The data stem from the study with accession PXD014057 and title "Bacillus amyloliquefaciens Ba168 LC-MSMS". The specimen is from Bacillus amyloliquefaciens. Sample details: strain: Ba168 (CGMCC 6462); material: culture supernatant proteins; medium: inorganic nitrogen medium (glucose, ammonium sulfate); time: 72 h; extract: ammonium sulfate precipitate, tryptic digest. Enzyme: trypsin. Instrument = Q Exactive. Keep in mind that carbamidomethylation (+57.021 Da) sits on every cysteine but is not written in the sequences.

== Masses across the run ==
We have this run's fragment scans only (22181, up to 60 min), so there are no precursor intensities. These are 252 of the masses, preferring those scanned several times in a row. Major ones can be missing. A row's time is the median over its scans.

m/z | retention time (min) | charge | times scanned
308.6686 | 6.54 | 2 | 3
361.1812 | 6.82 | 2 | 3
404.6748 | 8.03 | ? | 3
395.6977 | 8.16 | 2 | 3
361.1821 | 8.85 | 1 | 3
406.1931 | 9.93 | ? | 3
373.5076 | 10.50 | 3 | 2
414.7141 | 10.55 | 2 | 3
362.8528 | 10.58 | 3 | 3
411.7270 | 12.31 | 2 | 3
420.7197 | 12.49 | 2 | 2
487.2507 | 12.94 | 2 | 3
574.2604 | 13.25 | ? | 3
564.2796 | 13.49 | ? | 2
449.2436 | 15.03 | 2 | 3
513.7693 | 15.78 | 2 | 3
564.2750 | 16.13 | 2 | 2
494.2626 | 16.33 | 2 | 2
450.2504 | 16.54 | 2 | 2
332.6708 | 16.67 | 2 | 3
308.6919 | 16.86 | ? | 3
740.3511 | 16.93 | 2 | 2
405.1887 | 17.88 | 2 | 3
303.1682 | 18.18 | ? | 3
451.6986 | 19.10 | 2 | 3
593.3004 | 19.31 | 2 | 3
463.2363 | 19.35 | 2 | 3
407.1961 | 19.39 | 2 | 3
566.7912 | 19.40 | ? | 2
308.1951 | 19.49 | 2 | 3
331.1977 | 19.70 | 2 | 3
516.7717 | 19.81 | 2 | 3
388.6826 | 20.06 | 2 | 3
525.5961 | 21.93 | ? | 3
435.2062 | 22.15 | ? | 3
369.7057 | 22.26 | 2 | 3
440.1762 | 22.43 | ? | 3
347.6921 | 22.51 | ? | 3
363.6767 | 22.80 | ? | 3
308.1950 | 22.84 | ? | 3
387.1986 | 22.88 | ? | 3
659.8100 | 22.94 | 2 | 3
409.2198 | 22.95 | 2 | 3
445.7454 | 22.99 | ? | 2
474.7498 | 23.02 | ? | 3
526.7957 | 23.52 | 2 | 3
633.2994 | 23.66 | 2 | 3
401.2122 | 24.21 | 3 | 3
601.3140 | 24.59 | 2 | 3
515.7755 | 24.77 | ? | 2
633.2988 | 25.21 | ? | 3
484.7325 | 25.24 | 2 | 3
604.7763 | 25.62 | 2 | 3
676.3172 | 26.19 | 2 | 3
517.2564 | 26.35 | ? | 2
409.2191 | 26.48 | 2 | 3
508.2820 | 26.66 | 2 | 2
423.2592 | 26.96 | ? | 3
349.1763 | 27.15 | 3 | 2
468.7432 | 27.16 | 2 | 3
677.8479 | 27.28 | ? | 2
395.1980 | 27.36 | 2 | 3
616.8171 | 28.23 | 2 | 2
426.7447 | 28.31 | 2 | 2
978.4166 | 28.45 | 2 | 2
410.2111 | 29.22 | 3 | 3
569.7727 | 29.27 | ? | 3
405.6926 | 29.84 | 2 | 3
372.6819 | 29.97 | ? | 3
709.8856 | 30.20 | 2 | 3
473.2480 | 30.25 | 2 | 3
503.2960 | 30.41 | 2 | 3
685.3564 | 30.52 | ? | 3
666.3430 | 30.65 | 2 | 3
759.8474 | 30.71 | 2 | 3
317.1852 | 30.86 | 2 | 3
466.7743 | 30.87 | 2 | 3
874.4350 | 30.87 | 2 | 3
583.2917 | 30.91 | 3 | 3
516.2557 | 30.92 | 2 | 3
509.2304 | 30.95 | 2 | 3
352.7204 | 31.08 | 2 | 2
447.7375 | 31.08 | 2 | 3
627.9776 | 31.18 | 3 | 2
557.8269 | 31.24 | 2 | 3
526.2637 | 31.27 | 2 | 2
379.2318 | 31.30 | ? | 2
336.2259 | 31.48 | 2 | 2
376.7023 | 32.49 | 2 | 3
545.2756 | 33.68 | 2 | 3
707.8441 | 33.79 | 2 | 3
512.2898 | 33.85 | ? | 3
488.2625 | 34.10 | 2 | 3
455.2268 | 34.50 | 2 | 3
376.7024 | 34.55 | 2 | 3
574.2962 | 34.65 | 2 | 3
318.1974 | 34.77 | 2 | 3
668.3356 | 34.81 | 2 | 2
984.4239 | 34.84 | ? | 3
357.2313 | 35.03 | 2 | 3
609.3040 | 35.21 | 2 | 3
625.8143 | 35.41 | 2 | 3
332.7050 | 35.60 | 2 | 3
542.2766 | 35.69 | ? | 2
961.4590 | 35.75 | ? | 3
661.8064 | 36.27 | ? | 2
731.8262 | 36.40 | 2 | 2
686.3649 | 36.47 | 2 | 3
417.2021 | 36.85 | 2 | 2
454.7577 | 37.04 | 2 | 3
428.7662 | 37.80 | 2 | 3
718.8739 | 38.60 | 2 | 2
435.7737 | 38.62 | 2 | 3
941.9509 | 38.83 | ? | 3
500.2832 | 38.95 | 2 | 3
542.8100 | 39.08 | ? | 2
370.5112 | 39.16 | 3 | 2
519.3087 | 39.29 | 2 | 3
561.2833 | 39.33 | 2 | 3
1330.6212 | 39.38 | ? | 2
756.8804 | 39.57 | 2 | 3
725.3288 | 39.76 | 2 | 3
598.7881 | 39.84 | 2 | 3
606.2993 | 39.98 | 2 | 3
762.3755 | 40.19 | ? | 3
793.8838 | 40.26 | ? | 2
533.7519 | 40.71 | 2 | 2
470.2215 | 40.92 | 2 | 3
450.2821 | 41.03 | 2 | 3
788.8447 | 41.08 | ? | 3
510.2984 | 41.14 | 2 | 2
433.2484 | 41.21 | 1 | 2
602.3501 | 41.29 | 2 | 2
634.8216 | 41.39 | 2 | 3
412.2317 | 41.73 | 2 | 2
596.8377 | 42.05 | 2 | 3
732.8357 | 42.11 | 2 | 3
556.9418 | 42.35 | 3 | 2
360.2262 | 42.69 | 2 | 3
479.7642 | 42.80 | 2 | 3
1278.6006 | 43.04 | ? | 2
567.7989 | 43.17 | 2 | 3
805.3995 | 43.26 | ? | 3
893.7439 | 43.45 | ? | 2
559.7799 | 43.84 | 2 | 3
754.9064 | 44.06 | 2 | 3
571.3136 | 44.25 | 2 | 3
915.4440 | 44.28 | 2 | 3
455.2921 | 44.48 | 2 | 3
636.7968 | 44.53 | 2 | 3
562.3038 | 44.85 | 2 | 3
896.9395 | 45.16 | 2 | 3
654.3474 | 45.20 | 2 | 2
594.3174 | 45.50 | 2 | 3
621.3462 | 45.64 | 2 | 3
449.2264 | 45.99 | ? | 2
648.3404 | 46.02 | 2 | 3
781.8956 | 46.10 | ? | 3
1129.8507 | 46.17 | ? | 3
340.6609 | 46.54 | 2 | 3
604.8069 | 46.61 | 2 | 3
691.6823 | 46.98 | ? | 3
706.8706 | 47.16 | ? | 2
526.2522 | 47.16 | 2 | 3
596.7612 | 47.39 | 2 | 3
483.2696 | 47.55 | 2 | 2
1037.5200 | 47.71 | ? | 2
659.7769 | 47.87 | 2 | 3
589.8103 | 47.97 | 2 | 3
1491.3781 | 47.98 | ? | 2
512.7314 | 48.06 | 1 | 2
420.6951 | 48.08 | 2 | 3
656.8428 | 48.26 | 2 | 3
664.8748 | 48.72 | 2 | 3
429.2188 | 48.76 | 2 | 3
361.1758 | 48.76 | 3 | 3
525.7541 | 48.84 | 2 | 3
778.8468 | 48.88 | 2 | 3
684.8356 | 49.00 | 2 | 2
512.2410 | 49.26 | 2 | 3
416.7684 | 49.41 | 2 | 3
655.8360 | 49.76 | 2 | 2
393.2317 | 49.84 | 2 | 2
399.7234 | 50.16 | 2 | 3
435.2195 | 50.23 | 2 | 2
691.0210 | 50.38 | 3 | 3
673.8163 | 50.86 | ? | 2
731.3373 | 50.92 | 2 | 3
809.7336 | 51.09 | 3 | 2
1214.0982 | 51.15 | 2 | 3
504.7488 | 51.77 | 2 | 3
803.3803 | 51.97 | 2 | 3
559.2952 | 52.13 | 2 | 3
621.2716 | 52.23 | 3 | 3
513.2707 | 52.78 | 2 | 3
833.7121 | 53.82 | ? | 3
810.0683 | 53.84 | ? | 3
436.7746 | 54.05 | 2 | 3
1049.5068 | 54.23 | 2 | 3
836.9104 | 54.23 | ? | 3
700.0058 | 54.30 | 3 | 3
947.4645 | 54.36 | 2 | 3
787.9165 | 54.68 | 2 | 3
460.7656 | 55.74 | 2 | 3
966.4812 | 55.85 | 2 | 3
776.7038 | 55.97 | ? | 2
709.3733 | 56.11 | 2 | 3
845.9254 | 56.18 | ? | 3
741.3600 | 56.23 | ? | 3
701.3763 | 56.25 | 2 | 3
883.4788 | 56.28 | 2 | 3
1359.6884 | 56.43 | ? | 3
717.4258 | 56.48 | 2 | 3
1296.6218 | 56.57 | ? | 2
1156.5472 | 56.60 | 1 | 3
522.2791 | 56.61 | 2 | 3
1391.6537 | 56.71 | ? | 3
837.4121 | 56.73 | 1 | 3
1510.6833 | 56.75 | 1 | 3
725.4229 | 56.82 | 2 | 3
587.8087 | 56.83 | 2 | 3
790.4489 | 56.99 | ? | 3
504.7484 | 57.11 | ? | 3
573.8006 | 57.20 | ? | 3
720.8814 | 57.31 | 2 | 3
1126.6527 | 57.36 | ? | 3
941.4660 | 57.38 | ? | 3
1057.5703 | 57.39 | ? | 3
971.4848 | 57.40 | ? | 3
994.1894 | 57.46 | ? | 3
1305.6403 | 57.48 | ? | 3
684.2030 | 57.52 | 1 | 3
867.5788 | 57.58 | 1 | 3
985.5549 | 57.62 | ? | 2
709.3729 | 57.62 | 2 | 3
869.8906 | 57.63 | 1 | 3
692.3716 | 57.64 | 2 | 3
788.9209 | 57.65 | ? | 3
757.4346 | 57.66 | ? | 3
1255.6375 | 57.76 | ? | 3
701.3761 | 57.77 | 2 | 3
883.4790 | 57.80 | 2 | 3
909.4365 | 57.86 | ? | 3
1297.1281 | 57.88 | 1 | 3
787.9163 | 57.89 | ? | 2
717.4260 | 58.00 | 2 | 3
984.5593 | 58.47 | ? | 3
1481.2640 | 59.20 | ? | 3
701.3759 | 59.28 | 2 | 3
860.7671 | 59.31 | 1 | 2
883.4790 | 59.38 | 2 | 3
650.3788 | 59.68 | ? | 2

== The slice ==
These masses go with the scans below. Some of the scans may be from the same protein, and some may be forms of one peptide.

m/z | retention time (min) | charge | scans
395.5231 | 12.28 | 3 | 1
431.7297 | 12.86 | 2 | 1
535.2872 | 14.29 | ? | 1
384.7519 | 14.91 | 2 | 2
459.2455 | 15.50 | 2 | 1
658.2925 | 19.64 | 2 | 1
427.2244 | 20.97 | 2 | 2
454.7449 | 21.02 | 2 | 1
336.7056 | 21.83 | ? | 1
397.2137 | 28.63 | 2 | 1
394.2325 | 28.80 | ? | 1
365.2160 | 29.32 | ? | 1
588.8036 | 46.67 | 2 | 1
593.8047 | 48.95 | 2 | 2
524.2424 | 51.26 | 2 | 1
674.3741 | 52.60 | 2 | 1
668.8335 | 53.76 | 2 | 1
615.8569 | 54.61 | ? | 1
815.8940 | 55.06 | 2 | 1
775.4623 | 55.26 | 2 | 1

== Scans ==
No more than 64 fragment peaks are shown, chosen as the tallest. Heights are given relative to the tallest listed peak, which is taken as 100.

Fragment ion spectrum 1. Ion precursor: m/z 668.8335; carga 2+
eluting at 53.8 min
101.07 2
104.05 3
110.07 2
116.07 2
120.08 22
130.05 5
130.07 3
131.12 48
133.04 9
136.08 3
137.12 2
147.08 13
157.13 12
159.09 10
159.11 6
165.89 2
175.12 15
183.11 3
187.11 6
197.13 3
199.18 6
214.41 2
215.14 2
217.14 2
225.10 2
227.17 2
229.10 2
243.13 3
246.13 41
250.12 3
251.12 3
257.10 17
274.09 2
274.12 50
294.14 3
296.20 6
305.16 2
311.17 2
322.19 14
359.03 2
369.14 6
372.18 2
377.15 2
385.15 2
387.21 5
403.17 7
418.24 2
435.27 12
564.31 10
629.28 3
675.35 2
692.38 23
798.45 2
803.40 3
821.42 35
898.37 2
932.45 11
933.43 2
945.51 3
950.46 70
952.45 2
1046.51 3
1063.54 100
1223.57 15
Peptide: LCLEEQEIFR
Confidence in the match: high
Close rivals: none close
Source protein: Phosphoenolpyruvate-protein phosphotransferase (ptsP, A0AAP3YE14)
Matched peaks:
175.12: y1
322.19: y2
435.27: y3
564.31: y4
692.38: y5
821.42: y6
950.46: y7
1063.54: y8
1223.57: y9
274.12: b2
387.21: b3
305.16: y2-NH3
675.35: y5-NH3
803.40: y6-H2O
932.45: y7-H2O
933.43: y7-NH3
1046.51: y8-NH3
246.13: a2
215.14: internal LE-CO
243.13: internal LE
372.18: internal LEE
385.15: internal CLE-H2O
403.17: internal CLE
101.07: Imm-Q
120.08: Imm-F
133.04: Imm-C(cam)

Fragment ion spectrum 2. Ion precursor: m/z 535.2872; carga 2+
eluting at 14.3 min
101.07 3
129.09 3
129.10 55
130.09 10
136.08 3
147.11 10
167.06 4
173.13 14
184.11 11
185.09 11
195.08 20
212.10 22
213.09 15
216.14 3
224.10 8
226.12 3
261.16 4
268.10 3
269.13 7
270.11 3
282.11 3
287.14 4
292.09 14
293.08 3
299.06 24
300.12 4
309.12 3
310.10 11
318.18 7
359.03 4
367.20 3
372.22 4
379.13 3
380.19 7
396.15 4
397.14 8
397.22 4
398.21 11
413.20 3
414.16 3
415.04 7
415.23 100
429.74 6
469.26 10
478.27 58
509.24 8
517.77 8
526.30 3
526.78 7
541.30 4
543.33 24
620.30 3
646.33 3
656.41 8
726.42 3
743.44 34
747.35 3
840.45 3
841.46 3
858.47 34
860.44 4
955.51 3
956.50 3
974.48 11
Peptide: NPDSIKPGNK
Confidence in the match: high
Close rivals: none close
Source protein: Cytochrome c oxidase subunit 2 (coxB, A0AAP3YEE4)
Matched peaks:
147.11: y1
261.16: y2
318.18: y3
415.23: y4
543.33: y5
656.41: y6
743.44: y7
372.22: y7++
858.47: y8
429.74: y8++
955.51: y9
478.27: y9++
212.10: b2
414.16: b4
129.10: y1-H2O
130.09: y1-NH3
397.22: y4-H2O
398.21: y4-NH3
526.30: y5-NH3
726.42: y7-NH3
469.26: y9-H2O++
195.08: b2-NH3
309.12: b3-H2O
310.10: b3-NH3
396.15: b4-H2O
397.14: b4-NH3
184.11: a2
526.78: precursor-NH3++
185.09: internal PD-CO
213.09: internal PD
269.13: internal PGN
282.11: internal PDS-H2O
300.12: internal PDS
413.20: internal PDSI
541.30: internal PDSIK

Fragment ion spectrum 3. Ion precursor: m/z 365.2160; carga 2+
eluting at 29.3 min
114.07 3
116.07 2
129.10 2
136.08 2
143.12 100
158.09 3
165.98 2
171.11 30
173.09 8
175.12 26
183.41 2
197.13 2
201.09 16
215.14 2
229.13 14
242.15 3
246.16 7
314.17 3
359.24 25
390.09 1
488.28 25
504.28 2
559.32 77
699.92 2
Peptide: GLAEIAR
Confidence in the match: high
Close rivals: none close
Source protein: Glycerol-3-phosphate dehydrogenase [NAD(P)+] (gpsA, A0AAP4DGL9)
Matched peaks:
175.12: y1
246.16: y2
359.24: y3
488.28: y4
559.32: y5
171.11: b2
242.15: b3
158.09: y1-NH3
229.13: y2-NH3
143.12: a2
173.09: internal AE-CO
201.09: internal AE
314.17: internal LAE

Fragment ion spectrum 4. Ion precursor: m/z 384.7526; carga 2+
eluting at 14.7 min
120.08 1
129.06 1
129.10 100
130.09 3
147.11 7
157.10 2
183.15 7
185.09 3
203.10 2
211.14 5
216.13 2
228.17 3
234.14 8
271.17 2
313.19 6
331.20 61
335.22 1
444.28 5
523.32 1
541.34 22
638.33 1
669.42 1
Peptide: VKPLPSK
Confidence in the match: high
Close rivals: none close
Source protein: Cytochrome c oxidase subunit 2 (coxB, A0AAP3YEE4)
Matched peaks:
147.11: y1
234.14: y2
331.20: y3
444.28: y4
541.34: y5
271.17: y5++
669.42: y6
335.22: y6++
228.17: b2
129.10: y1-H2O
130.09: y1-NH3
216.13: y2-H2O
313.19: y3-H2O
523.32: y5-H2O
211.14: b2-NH3
157.10: internal PS-CO
185.09: internal PS

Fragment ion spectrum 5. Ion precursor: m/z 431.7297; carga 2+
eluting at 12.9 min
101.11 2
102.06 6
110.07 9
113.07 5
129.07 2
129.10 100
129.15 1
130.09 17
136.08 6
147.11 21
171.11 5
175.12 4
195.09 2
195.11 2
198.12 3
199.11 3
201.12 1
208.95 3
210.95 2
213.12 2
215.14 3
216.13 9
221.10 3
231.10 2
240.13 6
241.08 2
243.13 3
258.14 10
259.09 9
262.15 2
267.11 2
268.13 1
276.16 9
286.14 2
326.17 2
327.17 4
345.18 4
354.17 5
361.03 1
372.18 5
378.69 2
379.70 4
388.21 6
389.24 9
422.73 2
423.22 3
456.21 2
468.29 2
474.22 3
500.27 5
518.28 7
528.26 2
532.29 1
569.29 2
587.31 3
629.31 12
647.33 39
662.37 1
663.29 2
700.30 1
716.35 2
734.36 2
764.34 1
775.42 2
Peptide: SKEELEK
Confidence in the match: high
Close rivals: none close
Source protein: Phosphoenolpyruvate-protein phosphotransferase (ptsP, A0AAP3YE14)
Matched peaks:
147.11: y1
276.16: y2
389.24: y3
518.28: y4
647.33: y5
775.42: y6
388.21: y6++
216.13: b2
345.18: b3
474.22: b4
587.31: b5
716.35: b6
129.10: y1-H2O
130.09: y1-NH3
258.14: y2-H2O
500.27: y4-H2O
629.31: y5-H2O
379.70: y6-NH3++
198.12: b2-H2O
199.11: b2-NH3
327.17: b3-H2O
456.21: b4-H2O
569.29: b5-H2O
422.73: precursor-H2O++
423.22: precursor-NH3++
215.14: internal EL-CO
231.10: internal EE-CO
241.08: internal EE-H2O
243.13: internal EL
259.09: internal EE
354.17: internal EEL-H2O
372.18: internal EEL
101.11: Imm-K
102.06: Imm-E

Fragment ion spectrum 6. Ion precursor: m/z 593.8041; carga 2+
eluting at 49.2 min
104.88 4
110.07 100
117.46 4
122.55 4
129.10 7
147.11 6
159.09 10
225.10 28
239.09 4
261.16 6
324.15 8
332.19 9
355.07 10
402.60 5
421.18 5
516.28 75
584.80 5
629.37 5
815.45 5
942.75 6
Peptide: HSFWIPSAGGK
Confidence in the match: high
Close rivals: none close
Source protein: Cytochrome c oxidase subunit 2 (coxB, A0AAP3YEE4)
Matched peaks:
147.11: y1
261.16: y3
332.19: y4
516.28: y6
629.37: y7
815.45: y8
225.10: b2
129.10: y1-H2O
584.80: precursor-H2O++
421.18: internal SFW
110.07: Imm-H
159.09: Imm-W

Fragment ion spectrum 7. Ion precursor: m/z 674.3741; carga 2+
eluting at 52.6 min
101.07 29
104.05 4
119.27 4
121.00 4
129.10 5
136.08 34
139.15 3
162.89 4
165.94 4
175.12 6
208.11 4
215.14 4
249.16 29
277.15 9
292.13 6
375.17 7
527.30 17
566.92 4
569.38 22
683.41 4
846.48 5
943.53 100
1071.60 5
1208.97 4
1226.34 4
Peptide: LYQPYNPAILR
Confidence in the match: high
Close rivals: none close
Source protein: Phosphoenolpyruvate-protein phosphotransferase (ptsP, A0AAP3YE14)
Matched peaks:
175.12: y1
569.38: y5
683.41: y6
846.48: y7
943.53: y8
1071.60: y9
277.15: b2
249.16: a2
292.13: internal YQ
375.17: internal PYN
101.07: Imm-Q
136.08: Imm-Y

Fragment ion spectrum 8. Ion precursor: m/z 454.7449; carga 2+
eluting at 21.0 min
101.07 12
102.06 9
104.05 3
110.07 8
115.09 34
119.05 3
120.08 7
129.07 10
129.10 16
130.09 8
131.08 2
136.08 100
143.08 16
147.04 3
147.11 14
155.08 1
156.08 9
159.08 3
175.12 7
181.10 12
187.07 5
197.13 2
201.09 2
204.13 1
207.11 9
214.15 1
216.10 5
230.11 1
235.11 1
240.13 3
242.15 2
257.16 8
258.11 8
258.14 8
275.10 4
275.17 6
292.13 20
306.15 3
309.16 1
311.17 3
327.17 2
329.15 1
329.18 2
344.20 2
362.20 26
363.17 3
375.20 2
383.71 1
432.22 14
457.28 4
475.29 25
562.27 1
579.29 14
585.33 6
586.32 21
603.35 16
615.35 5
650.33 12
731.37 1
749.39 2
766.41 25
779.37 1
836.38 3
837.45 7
Peptide: AAYQLSQK
Confidence in the match: high
Close rivals: none close
Source protein: Glycerol-3-phosphate dehydrogenase [NAD(P)+] (gpsA, A0AAP4DGL9)
Matched peaks:
147.11: y1
275.17: y2
362.20: y3
475.29: y4
603.35: y5
766.41: y6
383.71: y6++
837.45: y7
143.08: b2
306.15: b3
129.10: y1-H2O
130.09: y1-NH3
257.16: y2-H2O
258.14: y2-NH3
344.20: y3-H2O
457.28: y4-H2O
585.33: y5-H2O
586.32: y5-NH3
749.39: y6-NH3
375.20: y6-NH3++
115.09: a2
207.11: internal AY-CO
214.15: internal QL-CO
216.10: internal SQ
235.11: internal AY
242.15: internal QL
292.13: internal YQ
311.17: internal QLS-H2O
329.18: internal QLS
363.17: internal AYQ
101.07: Imm-Q
136.08: Imm-Y
Apparently also in the isolation window: AGEAFGAER/2 at m/z 454.22, with b2 129.07, y1 175.12, b3 258.11, b4 329.15, y4 432.22, y5 579.29, y6 650.33, y7 779.37

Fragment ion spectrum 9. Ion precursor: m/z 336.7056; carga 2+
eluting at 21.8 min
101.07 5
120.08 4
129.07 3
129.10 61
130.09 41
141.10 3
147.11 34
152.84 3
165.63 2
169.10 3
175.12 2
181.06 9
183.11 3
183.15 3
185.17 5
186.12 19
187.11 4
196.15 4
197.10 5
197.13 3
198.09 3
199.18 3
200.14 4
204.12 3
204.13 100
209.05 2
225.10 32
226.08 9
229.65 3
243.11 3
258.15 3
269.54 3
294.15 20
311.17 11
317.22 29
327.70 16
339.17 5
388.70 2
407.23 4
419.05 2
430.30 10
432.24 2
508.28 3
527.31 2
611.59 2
Peptide: AGNLLGK
Confidence in the match: high
Close rivals: none close
Source protein: Glycerol-3-phosphate dehydrogenase [NAD(P)+] (gpsA, A0AAP4DGL9)
Matched peaks:
147.11: y1
204.13: y2
317.22: y3
430.30: y4
129.07: b2
243.11: b3
129.10: y1-H2O
130.09: y1-NH3
186.12: y2-H2O
187.11: y2-NH3
225.10: b3-H2O
226.08: b3-NH3
339.17: b4-NH3
508.28: b6-H2O
101.07: a2
327.70: precursor-H2O++

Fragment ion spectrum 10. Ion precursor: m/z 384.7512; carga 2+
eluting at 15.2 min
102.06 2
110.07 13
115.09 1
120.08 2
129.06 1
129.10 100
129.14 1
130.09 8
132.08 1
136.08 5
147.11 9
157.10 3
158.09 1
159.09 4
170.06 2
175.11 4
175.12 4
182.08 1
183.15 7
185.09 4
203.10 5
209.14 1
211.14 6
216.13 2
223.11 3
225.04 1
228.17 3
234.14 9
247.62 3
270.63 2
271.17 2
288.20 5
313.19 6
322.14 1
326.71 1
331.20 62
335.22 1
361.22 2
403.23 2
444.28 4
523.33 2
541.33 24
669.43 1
The same precursor as scan 4. Recurring here: that scan's y1, y2, y3, y4, y5, y5++, y6 and y6++.
Peptide: VKPLPSK
Confidence in the match: high
Close rivals: none close
Source protein: Cytochrome c oxidase subunit 2 (coxB, A0AAP3YEE4)
Matched peaks:
147.11: y1
234.14: y2
331.20: y3
444.28: y4
541.33: y5
271.17: y5++
669.43: y6
335.22: y6++
228.17: b2
129.10: y1-H2O
130.09: y1-NH3
216.13: y2-H2O
313.19: y3-H2O
326.71: y6-NH3++
211.14: b2-NH3
157.10: internal PS-CO
185.09: internal PS

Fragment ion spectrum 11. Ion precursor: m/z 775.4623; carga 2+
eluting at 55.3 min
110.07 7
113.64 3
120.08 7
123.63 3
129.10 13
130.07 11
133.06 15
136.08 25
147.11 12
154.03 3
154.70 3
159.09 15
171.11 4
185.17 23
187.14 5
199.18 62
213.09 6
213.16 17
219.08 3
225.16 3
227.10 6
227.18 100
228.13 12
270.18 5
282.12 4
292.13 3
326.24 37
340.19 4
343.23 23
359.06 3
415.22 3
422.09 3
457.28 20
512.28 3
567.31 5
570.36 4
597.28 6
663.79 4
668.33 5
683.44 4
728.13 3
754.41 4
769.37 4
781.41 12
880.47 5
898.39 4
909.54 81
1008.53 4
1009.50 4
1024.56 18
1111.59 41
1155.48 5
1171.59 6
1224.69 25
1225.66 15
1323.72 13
Peptide: LLVLSDPELLNPVK
Confidence in the match: high
Close rivals: none close
Source protein: Phosphoenolpyruvate-protein phosphotransferase (ptsP, A0AAP3YE14)
Matched peaks:
147.11: y1
343.23: y3
457.28: y4
570.36: y5
683.44: y6
909.54: y8
1024.56: y9
1111.59: y10
1224.69: y11
227.18: b2
326.24: b3
129.10: y1-H2O
199.18: a2
185.17: internal LV-CO
213.09: internal DP
213.16: internal LV
227.10: internal PE
228.13: internal LN
340.19: internal PEL
415.22: internal VLSD
567.31: internal PELLN

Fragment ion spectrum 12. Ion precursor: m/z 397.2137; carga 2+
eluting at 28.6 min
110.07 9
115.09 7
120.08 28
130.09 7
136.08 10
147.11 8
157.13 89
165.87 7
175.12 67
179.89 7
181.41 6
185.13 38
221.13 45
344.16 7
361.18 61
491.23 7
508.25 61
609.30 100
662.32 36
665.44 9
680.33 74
Peptide: LATFGER
Confidence in the match: high
Close rivals: none close
Source protein: Cytochrome c oxidase subunit 2 (coxB, A0AAP3YEE4)
Matched peaks:
175.12: y1
361.18: y3
508.25: y4
609.30: y5
680.33: y6
185.13: b2
344.16: y3-NH3
491.23: y4-NH3
662.32: y6-H2O
157.13: a2
120.08: Imm-F

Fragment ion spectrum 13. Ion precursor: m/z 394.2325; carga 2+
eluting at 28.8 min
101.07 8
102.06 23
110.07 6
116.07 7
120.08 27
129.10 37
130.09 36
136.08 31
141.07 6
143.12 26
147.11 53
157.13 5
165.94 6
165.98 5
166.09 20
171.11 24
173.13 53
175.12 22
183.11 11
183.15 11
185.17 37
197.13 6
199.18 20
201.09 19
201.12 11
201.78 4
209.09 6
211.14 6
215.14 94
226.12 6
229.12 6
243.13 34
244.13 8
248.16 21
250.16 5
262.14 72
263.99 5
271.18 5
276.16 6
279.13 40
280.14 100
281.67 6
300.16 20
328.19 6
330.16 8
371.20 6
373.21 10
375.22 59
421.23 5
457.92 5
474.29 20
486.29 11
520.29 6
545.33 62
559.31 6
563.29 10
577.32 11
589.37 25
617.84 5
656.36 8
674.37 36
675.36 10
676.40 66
Peptide: LEAVLDK
Confidence in the match: high
Close rivals: none close
Source protein: Glycerol-3-phosphate dehydrogenase [NAD(P)+] (gpsA, A0AAP4DGL9)
Matched peaks:
147.11: y1
262.14: y2
375.22: y3
474.29: y4
545.33: y5
674.37: y6
243.13: b2
129.10: y1-H2O
130.09: y1-NH3
244.13: y2-H2O
656.36: y6-H2O
215.14: a2
300.16: internal EAV
328.19: internal VLD
102.06: Imm-E

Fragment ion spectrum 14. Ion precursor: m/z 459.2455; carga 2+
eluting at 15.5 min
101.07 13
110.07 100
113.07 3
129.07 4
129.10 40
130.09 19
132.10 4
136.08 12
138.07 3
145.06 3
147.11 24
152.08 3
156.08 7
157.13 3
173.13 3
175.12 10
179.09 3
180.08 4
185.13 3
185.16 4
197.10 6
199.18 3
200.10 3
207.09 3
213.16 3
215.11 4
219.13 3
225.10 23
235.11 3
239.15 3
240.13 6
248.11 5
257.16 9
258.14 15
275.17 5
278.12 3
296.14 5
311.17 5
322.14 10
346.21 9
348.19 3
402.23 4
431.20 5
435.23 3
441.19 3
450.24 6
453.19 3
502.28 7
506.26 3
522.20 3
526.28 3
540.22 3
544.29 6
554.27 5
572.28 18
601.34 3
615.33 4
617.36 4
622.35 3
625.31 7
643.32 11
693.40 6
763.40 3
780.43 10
Peptide: HSAYLAQK
Confidence in the match: high
Close rivals: none close
Source protein: Phosphoenolpyruvate-protein phosphotransferase (ptsP, A0AAP3YE14)
Matched peaks:
147.11: y1
275.17: y2
346.21: y3
622.35: y5
693.40: y6
780.43: y7
225.10: b2
572.28: b5
643.32: b6
129.10: y1-H2O
130.09: y1-NH3
257.16: y2-H2O
258.14: y2-NH3
763.40: y7-NH3
207.09: b2-H2O
278.12: b3-H2O
441.19: b4-H2O
554.27: b5-H2O
625.31: b6-H2O
197.10: a2
544.29: a5
615.33: a6
450.24: precursor-H2O++
157.13: internal LA-CO
185.13: internal LA
200.10: internal AQ
235.11: internal AY
322.14: internal SAY
348.19: internal AYL
435.23: internal SAYL
101.07: Imm-Q
110.07: Imm-H
136.08: Imm-Y

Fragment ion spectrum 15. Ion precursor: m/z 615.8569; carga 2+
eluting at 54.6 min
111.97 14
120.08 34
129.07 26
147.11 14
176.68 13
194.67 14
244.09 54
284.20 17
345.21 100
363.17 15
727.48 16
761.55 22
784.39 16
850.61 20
Peptide: GADFIIVAVPTK
Confidence in the match: fairly high
Close rivals: none close
Source protein: Glycerol-3-phosphate dehydrogenase [NAD(P)+] (gpsA, A0AAP4DGL9)
Matched peaks:
147.11: y1
345.21: y3
129.07: b2
244.09: b3
284.20: internal IVA
120.08: Imm-F

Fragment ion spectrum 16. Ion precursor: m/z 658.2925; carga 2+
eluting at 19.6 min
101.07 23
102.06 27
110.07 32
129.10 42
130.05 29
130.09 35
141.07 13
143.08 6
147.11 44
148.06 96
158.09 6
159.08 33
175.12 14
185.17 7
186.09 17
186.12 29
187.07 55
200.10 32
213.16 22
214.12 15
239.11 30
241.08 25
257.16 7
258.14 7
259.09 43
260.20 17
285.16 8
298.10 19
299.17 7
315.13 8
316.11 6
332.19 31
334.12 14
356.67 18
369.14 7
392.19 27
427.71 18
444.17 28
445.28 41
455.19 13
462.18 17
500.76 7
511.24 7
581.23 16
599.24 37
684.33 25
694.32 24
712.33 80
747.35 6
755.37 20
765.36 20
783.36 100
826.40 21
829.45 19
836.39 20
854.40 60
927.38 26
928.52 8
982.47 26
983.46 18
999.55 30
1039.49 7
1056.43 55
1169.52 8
Peptide: HTTDSGLAAQGEE
Confidence in the match: high
Close rivals: none close
Source protein: Cytochrome c oxidase subunit 2 (coxB, A0AAP3YEE4)
Matched peaks:
148.06: y1
334.12: y3
462.18: y4
239.11: b2
455.19: b4
599.24: b6
712.33: b7
356.67: b7++
783.36: b8
392.19: b8++
854.40: b9
427.71: b9++
982.47: b10
1039.49: b11
130.05: y1-H2O
259.09: y2-H2O
316.11: y3-H2O
444.17: y4-H2O
581.23: b6-H2O
694.32: b7-H2O
765.36: b8-H2O
836.39: b9-H2O
511.24: b11-H2O++
684.33: a7
755.37: a8
826.40: a9
143.08: internal AA
158.09: internal QG-CO
159.08: internal GE-CO
186.09: internal QG
187.07: internal GE
200.10: internal AQ
258.14: internal SGL
315.13: internal QGE
101.07: Imm-Q
102.06: Imm-E
110.07: Imm-H

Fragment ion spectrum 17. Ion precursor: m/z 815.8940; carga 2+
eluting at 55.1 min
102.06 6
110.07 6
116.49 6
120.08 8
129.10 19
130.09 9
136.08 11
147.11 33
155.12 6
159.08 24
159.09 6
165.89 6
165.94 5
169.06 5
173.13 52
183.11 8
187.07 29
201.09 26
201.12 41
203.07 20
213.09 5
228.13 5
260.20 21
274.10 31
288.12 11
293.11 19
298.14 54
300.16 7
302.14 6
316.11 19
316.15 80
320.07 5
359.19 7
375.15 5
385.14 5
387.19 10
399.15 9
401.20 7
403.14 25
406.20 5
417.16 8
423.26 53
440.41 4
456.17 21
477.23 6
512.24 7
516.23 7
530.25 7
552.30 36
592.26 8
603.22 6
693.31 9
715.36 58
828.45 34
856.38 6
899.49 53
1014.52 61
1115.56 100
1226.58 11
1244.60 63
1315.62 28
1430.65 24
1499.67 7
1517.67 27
Peptide: LSDAETDALYEYLK
Confidence in the match: high
Close rivals: none close
Source protein: Cytochrome c oxidase subunit 2 (coxB, A0AAP3YEE4)
Matched peaks:
147.11: y1
260.20: y2
423.26: y3
552.30: y4
715.36: y5
828.45: y6
899.49: y7
1014.52: y8
1115.56: y9
1244.60: y10
201.12: b2
316.15: b3
387.19: b4
516.23: b5
129.10: y1-H2O
130.09: y1-NH3
1226.58: y10-H2O
183.11: b2-H2O
298.14: b3-H2O
173.13: a2
359.19: a4
159.08: internal DA-CO
187.07: internal DA
201.09: internal AE
203.07: internal SD
274.10: internal SDA
288.12: internal TDA
293.11: internal YE
300.16: internal DAL
302.14: internal AET
316.11: internal DAE
401.20: internal TDAL
403.14: internal SDAE
406.20: internal LYE
417.16: internal DAET
456.17: internal YEY
477.23: internal ALYE
102.06: Imm-E
136.08: Imm-Y

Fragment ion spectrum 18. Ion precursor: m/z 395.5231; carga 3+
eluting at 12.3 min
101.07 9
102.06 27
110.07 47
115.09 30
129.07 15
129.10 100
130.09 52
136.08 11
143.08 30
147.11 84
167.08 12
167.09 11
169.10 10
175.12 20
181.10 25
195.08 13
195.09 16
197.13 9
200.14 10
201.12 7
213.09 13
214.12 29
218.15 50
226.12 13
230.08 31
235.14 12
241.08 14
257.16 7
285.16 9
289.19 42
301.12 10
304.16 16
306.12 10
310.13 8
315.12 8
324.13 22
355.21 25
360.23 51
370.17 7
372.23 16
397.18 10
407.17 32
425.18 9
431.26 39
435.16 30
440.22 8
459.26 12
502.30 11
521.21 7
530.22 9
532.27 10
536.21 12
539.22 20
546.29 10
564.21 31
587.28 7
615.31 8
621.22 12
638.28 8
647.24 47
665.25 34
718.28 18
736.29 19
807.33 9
Peptide: EEGHETAAAAAK
Confidence in the match: high
Close rivals: none close
Source protein: Cell wall elongation/penicillin-binding protein regulator TseB (tseB, A0AAP4DGK5)
Matched peaks:
147.11: y1
218.15: y2
289.19: y3
360.23: y4
431.26: y5
502.30: y6
129.10: y1-H2O
130.09: y1-NH3
200.14: y2-H2O
201.12: y2-NH3
241.08: b2-H2O
435.16: b4-H2O
564.21: b5-H2O
665.25: b6-H2O
736.29: b7-H2O
807.33: b8-H2O
102.06: a1
115.09: internal AA-CO
143.08: internal AA
167.09: internal GH-CO
195.09: internal GH
214.12: internal AAA
285.16: internal AAAA
306.12: internal EGH-H2O
324.13: internal EGH
425.18: internal GHET
110.07: Imm-H

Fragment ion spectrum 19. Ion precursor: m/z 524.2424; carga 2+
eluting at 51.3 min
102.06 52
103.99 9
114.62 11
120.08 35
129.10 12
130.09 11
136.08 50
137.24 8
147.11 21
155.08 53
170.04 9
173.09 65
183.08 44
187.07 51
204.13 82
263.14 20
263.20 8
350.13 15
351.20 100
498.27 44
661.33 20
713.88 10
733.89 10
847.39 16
Peptide: EAGEYFFGK
Confidence in the match: high
Close rivals: none close
Source protein: Cytochrome c oxidase subunit 2 (coxB, A0AAP3YEE4)
Matched peaks:
147.11: y1
204.13: y2
351.20: y3
498.27: y4
661.33: y5
847.39: y7
129.10: y1-H2O
130.09: y1-NH3
183.08: b2-H2O
102.06: a1
173.09: a2
187.07: internal GE
350.13: internal GEY
120.08: Imm-F
136.08: Imm-Y

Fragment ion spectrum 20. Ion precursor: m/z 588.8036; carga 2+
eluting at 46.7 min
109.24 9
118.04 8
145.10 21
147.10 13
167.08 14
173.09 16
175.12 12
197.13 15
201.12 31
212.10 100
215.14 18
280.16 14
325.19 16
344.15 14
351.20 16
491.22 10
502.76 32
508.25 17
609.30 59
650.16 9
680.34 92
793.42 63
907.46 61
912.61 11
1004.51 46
Against scan 12, the neutral mass is about 383.18 Da heavier. Recurring here: scan 12's y1, y4, y5 and y6.
Peptide: TAPNLATFGER
Confidence in the match: high
Close rivals: none close
Source protein: Cytochrome c oxidase subunit 2 (coxB, A0AAP3YEE4)
Matched peaks:
175.12: y1
508.25: y4
609.30: y5
680.34: y6
793.42: y7
907.46: y8
1004.51: y9
502.76: y9++
173.09: b2
491.22: y4-NH3
145.10: a2
212.10: internal PN
325.19: internal PNL

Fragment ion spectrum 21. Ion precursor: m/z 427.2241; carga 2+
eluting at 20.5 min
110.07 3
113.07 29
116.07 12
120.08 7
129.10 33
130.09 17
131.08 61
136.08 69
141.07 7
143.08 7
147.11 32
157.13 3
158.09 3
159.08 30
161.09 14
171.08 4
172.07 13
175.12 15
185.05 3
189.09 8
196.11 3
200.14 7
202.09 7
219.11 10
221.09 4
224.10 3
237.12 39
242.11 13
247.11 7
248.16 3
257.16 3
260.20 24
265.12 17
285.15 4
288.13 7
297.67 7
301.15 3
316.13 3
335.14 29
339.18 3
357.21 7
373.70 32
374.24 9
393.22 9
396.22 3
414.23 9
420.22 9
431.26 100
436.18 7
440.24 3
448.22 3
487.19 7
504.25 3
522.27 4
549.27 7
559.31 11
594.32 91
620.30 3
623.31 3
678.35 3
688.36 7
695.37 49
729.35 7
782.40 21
Peptide: ASTYGNLK
Confidence in the match: high
Close rivals: none close
Source protein: Phosphoenolpyruvate-protein phosphotransferase (ptsP, A0AAP3YE14)
Matched peaks:
147.11: y1
260.20: y2
374.24: y3
431.26: y4
594.32: y5
297.67: y5++
695.37: y6
782.40: y7
159.08: b2
129.10: y1-H2O
130.09: y1-NH3
357.21: y3-NH3
414.23: y4-NH3
339.18: y6-H2O++
141.07: b2-H2O
242.11: b3-H2O
131.08: a2
161.09: internal ST-CO
171.08: internal ST-H2O
172.07: internal GN
189.09: internal ST
221.09: internal YG
237.12: internal TY-CO
247.11: internal TY-H2O
265.12: internal TY
285.15: internal GNL
335.14: internal YGN
436.18: internal TYGN
448.22: internal YGNL
136.08: Imm-Y

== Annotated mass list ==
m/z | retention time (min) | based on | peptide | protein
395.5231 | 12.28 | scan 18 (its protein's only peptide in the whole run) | EEGHETAAAAAK | tseB (rests on one peptide)
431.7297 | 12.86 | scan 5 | SKEELEK | ptsP
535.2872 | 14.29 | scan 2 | NPDSIKPGNK | coxB
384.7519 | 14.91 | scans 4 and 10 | VKPLPSK | coxB
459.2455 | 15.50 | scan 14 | HSAYLAQK | ptsP
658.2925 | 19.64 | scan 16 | HTTDSGLAAQGEE | coxB
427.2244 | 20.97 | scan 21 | ASTYGNLK | ptsP
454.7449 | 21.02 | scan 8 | AAYQLSQK | gpsA
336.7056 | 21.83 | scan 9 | AGNLLGK | gpsA
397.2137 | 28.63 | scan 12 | LATFGER | coxB
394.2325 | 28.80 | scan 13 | LEAVLDK | gpsA
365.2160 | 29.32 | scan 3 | GLAEIAR | gpsA
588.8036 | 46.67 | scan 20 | TAPNLATFGER | coxB
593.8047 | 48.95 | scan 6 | HSFWIPSAGGK | coxB
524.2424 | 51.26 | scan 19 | EAGEYFFGK | coxB
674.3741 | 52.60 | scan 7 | LYQPYNPAILR | ptsP
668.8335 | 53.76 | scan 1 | LCLEEQEIFR | ptsP
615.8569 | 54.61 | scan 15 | GADFIIVAVPTK | gpsA
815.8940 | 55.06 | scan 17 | LSDAETDALYEYLK | coxB
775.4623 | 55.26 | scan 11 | LLVLSDPELLNPVK | ptsP

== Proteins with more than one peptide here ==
- Scans 1, 5, 7, 11, 14 and 21: 6 peptides of Phosphoenolpyruvate-protein phosphotransferase (ptsP, A0AAP3YE14). These scans cover residues 50-56, 77-90, 243-250, 362-371, 380-387 and 473-483 of its 571 residues.
- Scans 2, 4, 6, 10, 12, 16, 17, 19 and 20: 8 peptides of Cytochrome c oxidase subunit 2 (coxB, A0AAP3YEE4). These scans cover residues 176-186, 208-216, 232-238, 252-264, 289-299, 319-328 and 336-349 of its 356 residues.
- Scans 3, 8, 9, 13 and 15: 5 peptides of Glycerol-3-phosphate dehydrogenase [NAD(P)+] (gpsA, A0AAP4DGL9). These scans cover residues 71-82, 219-225, 260-266, 270-276 and 289-296 of its 345 residues.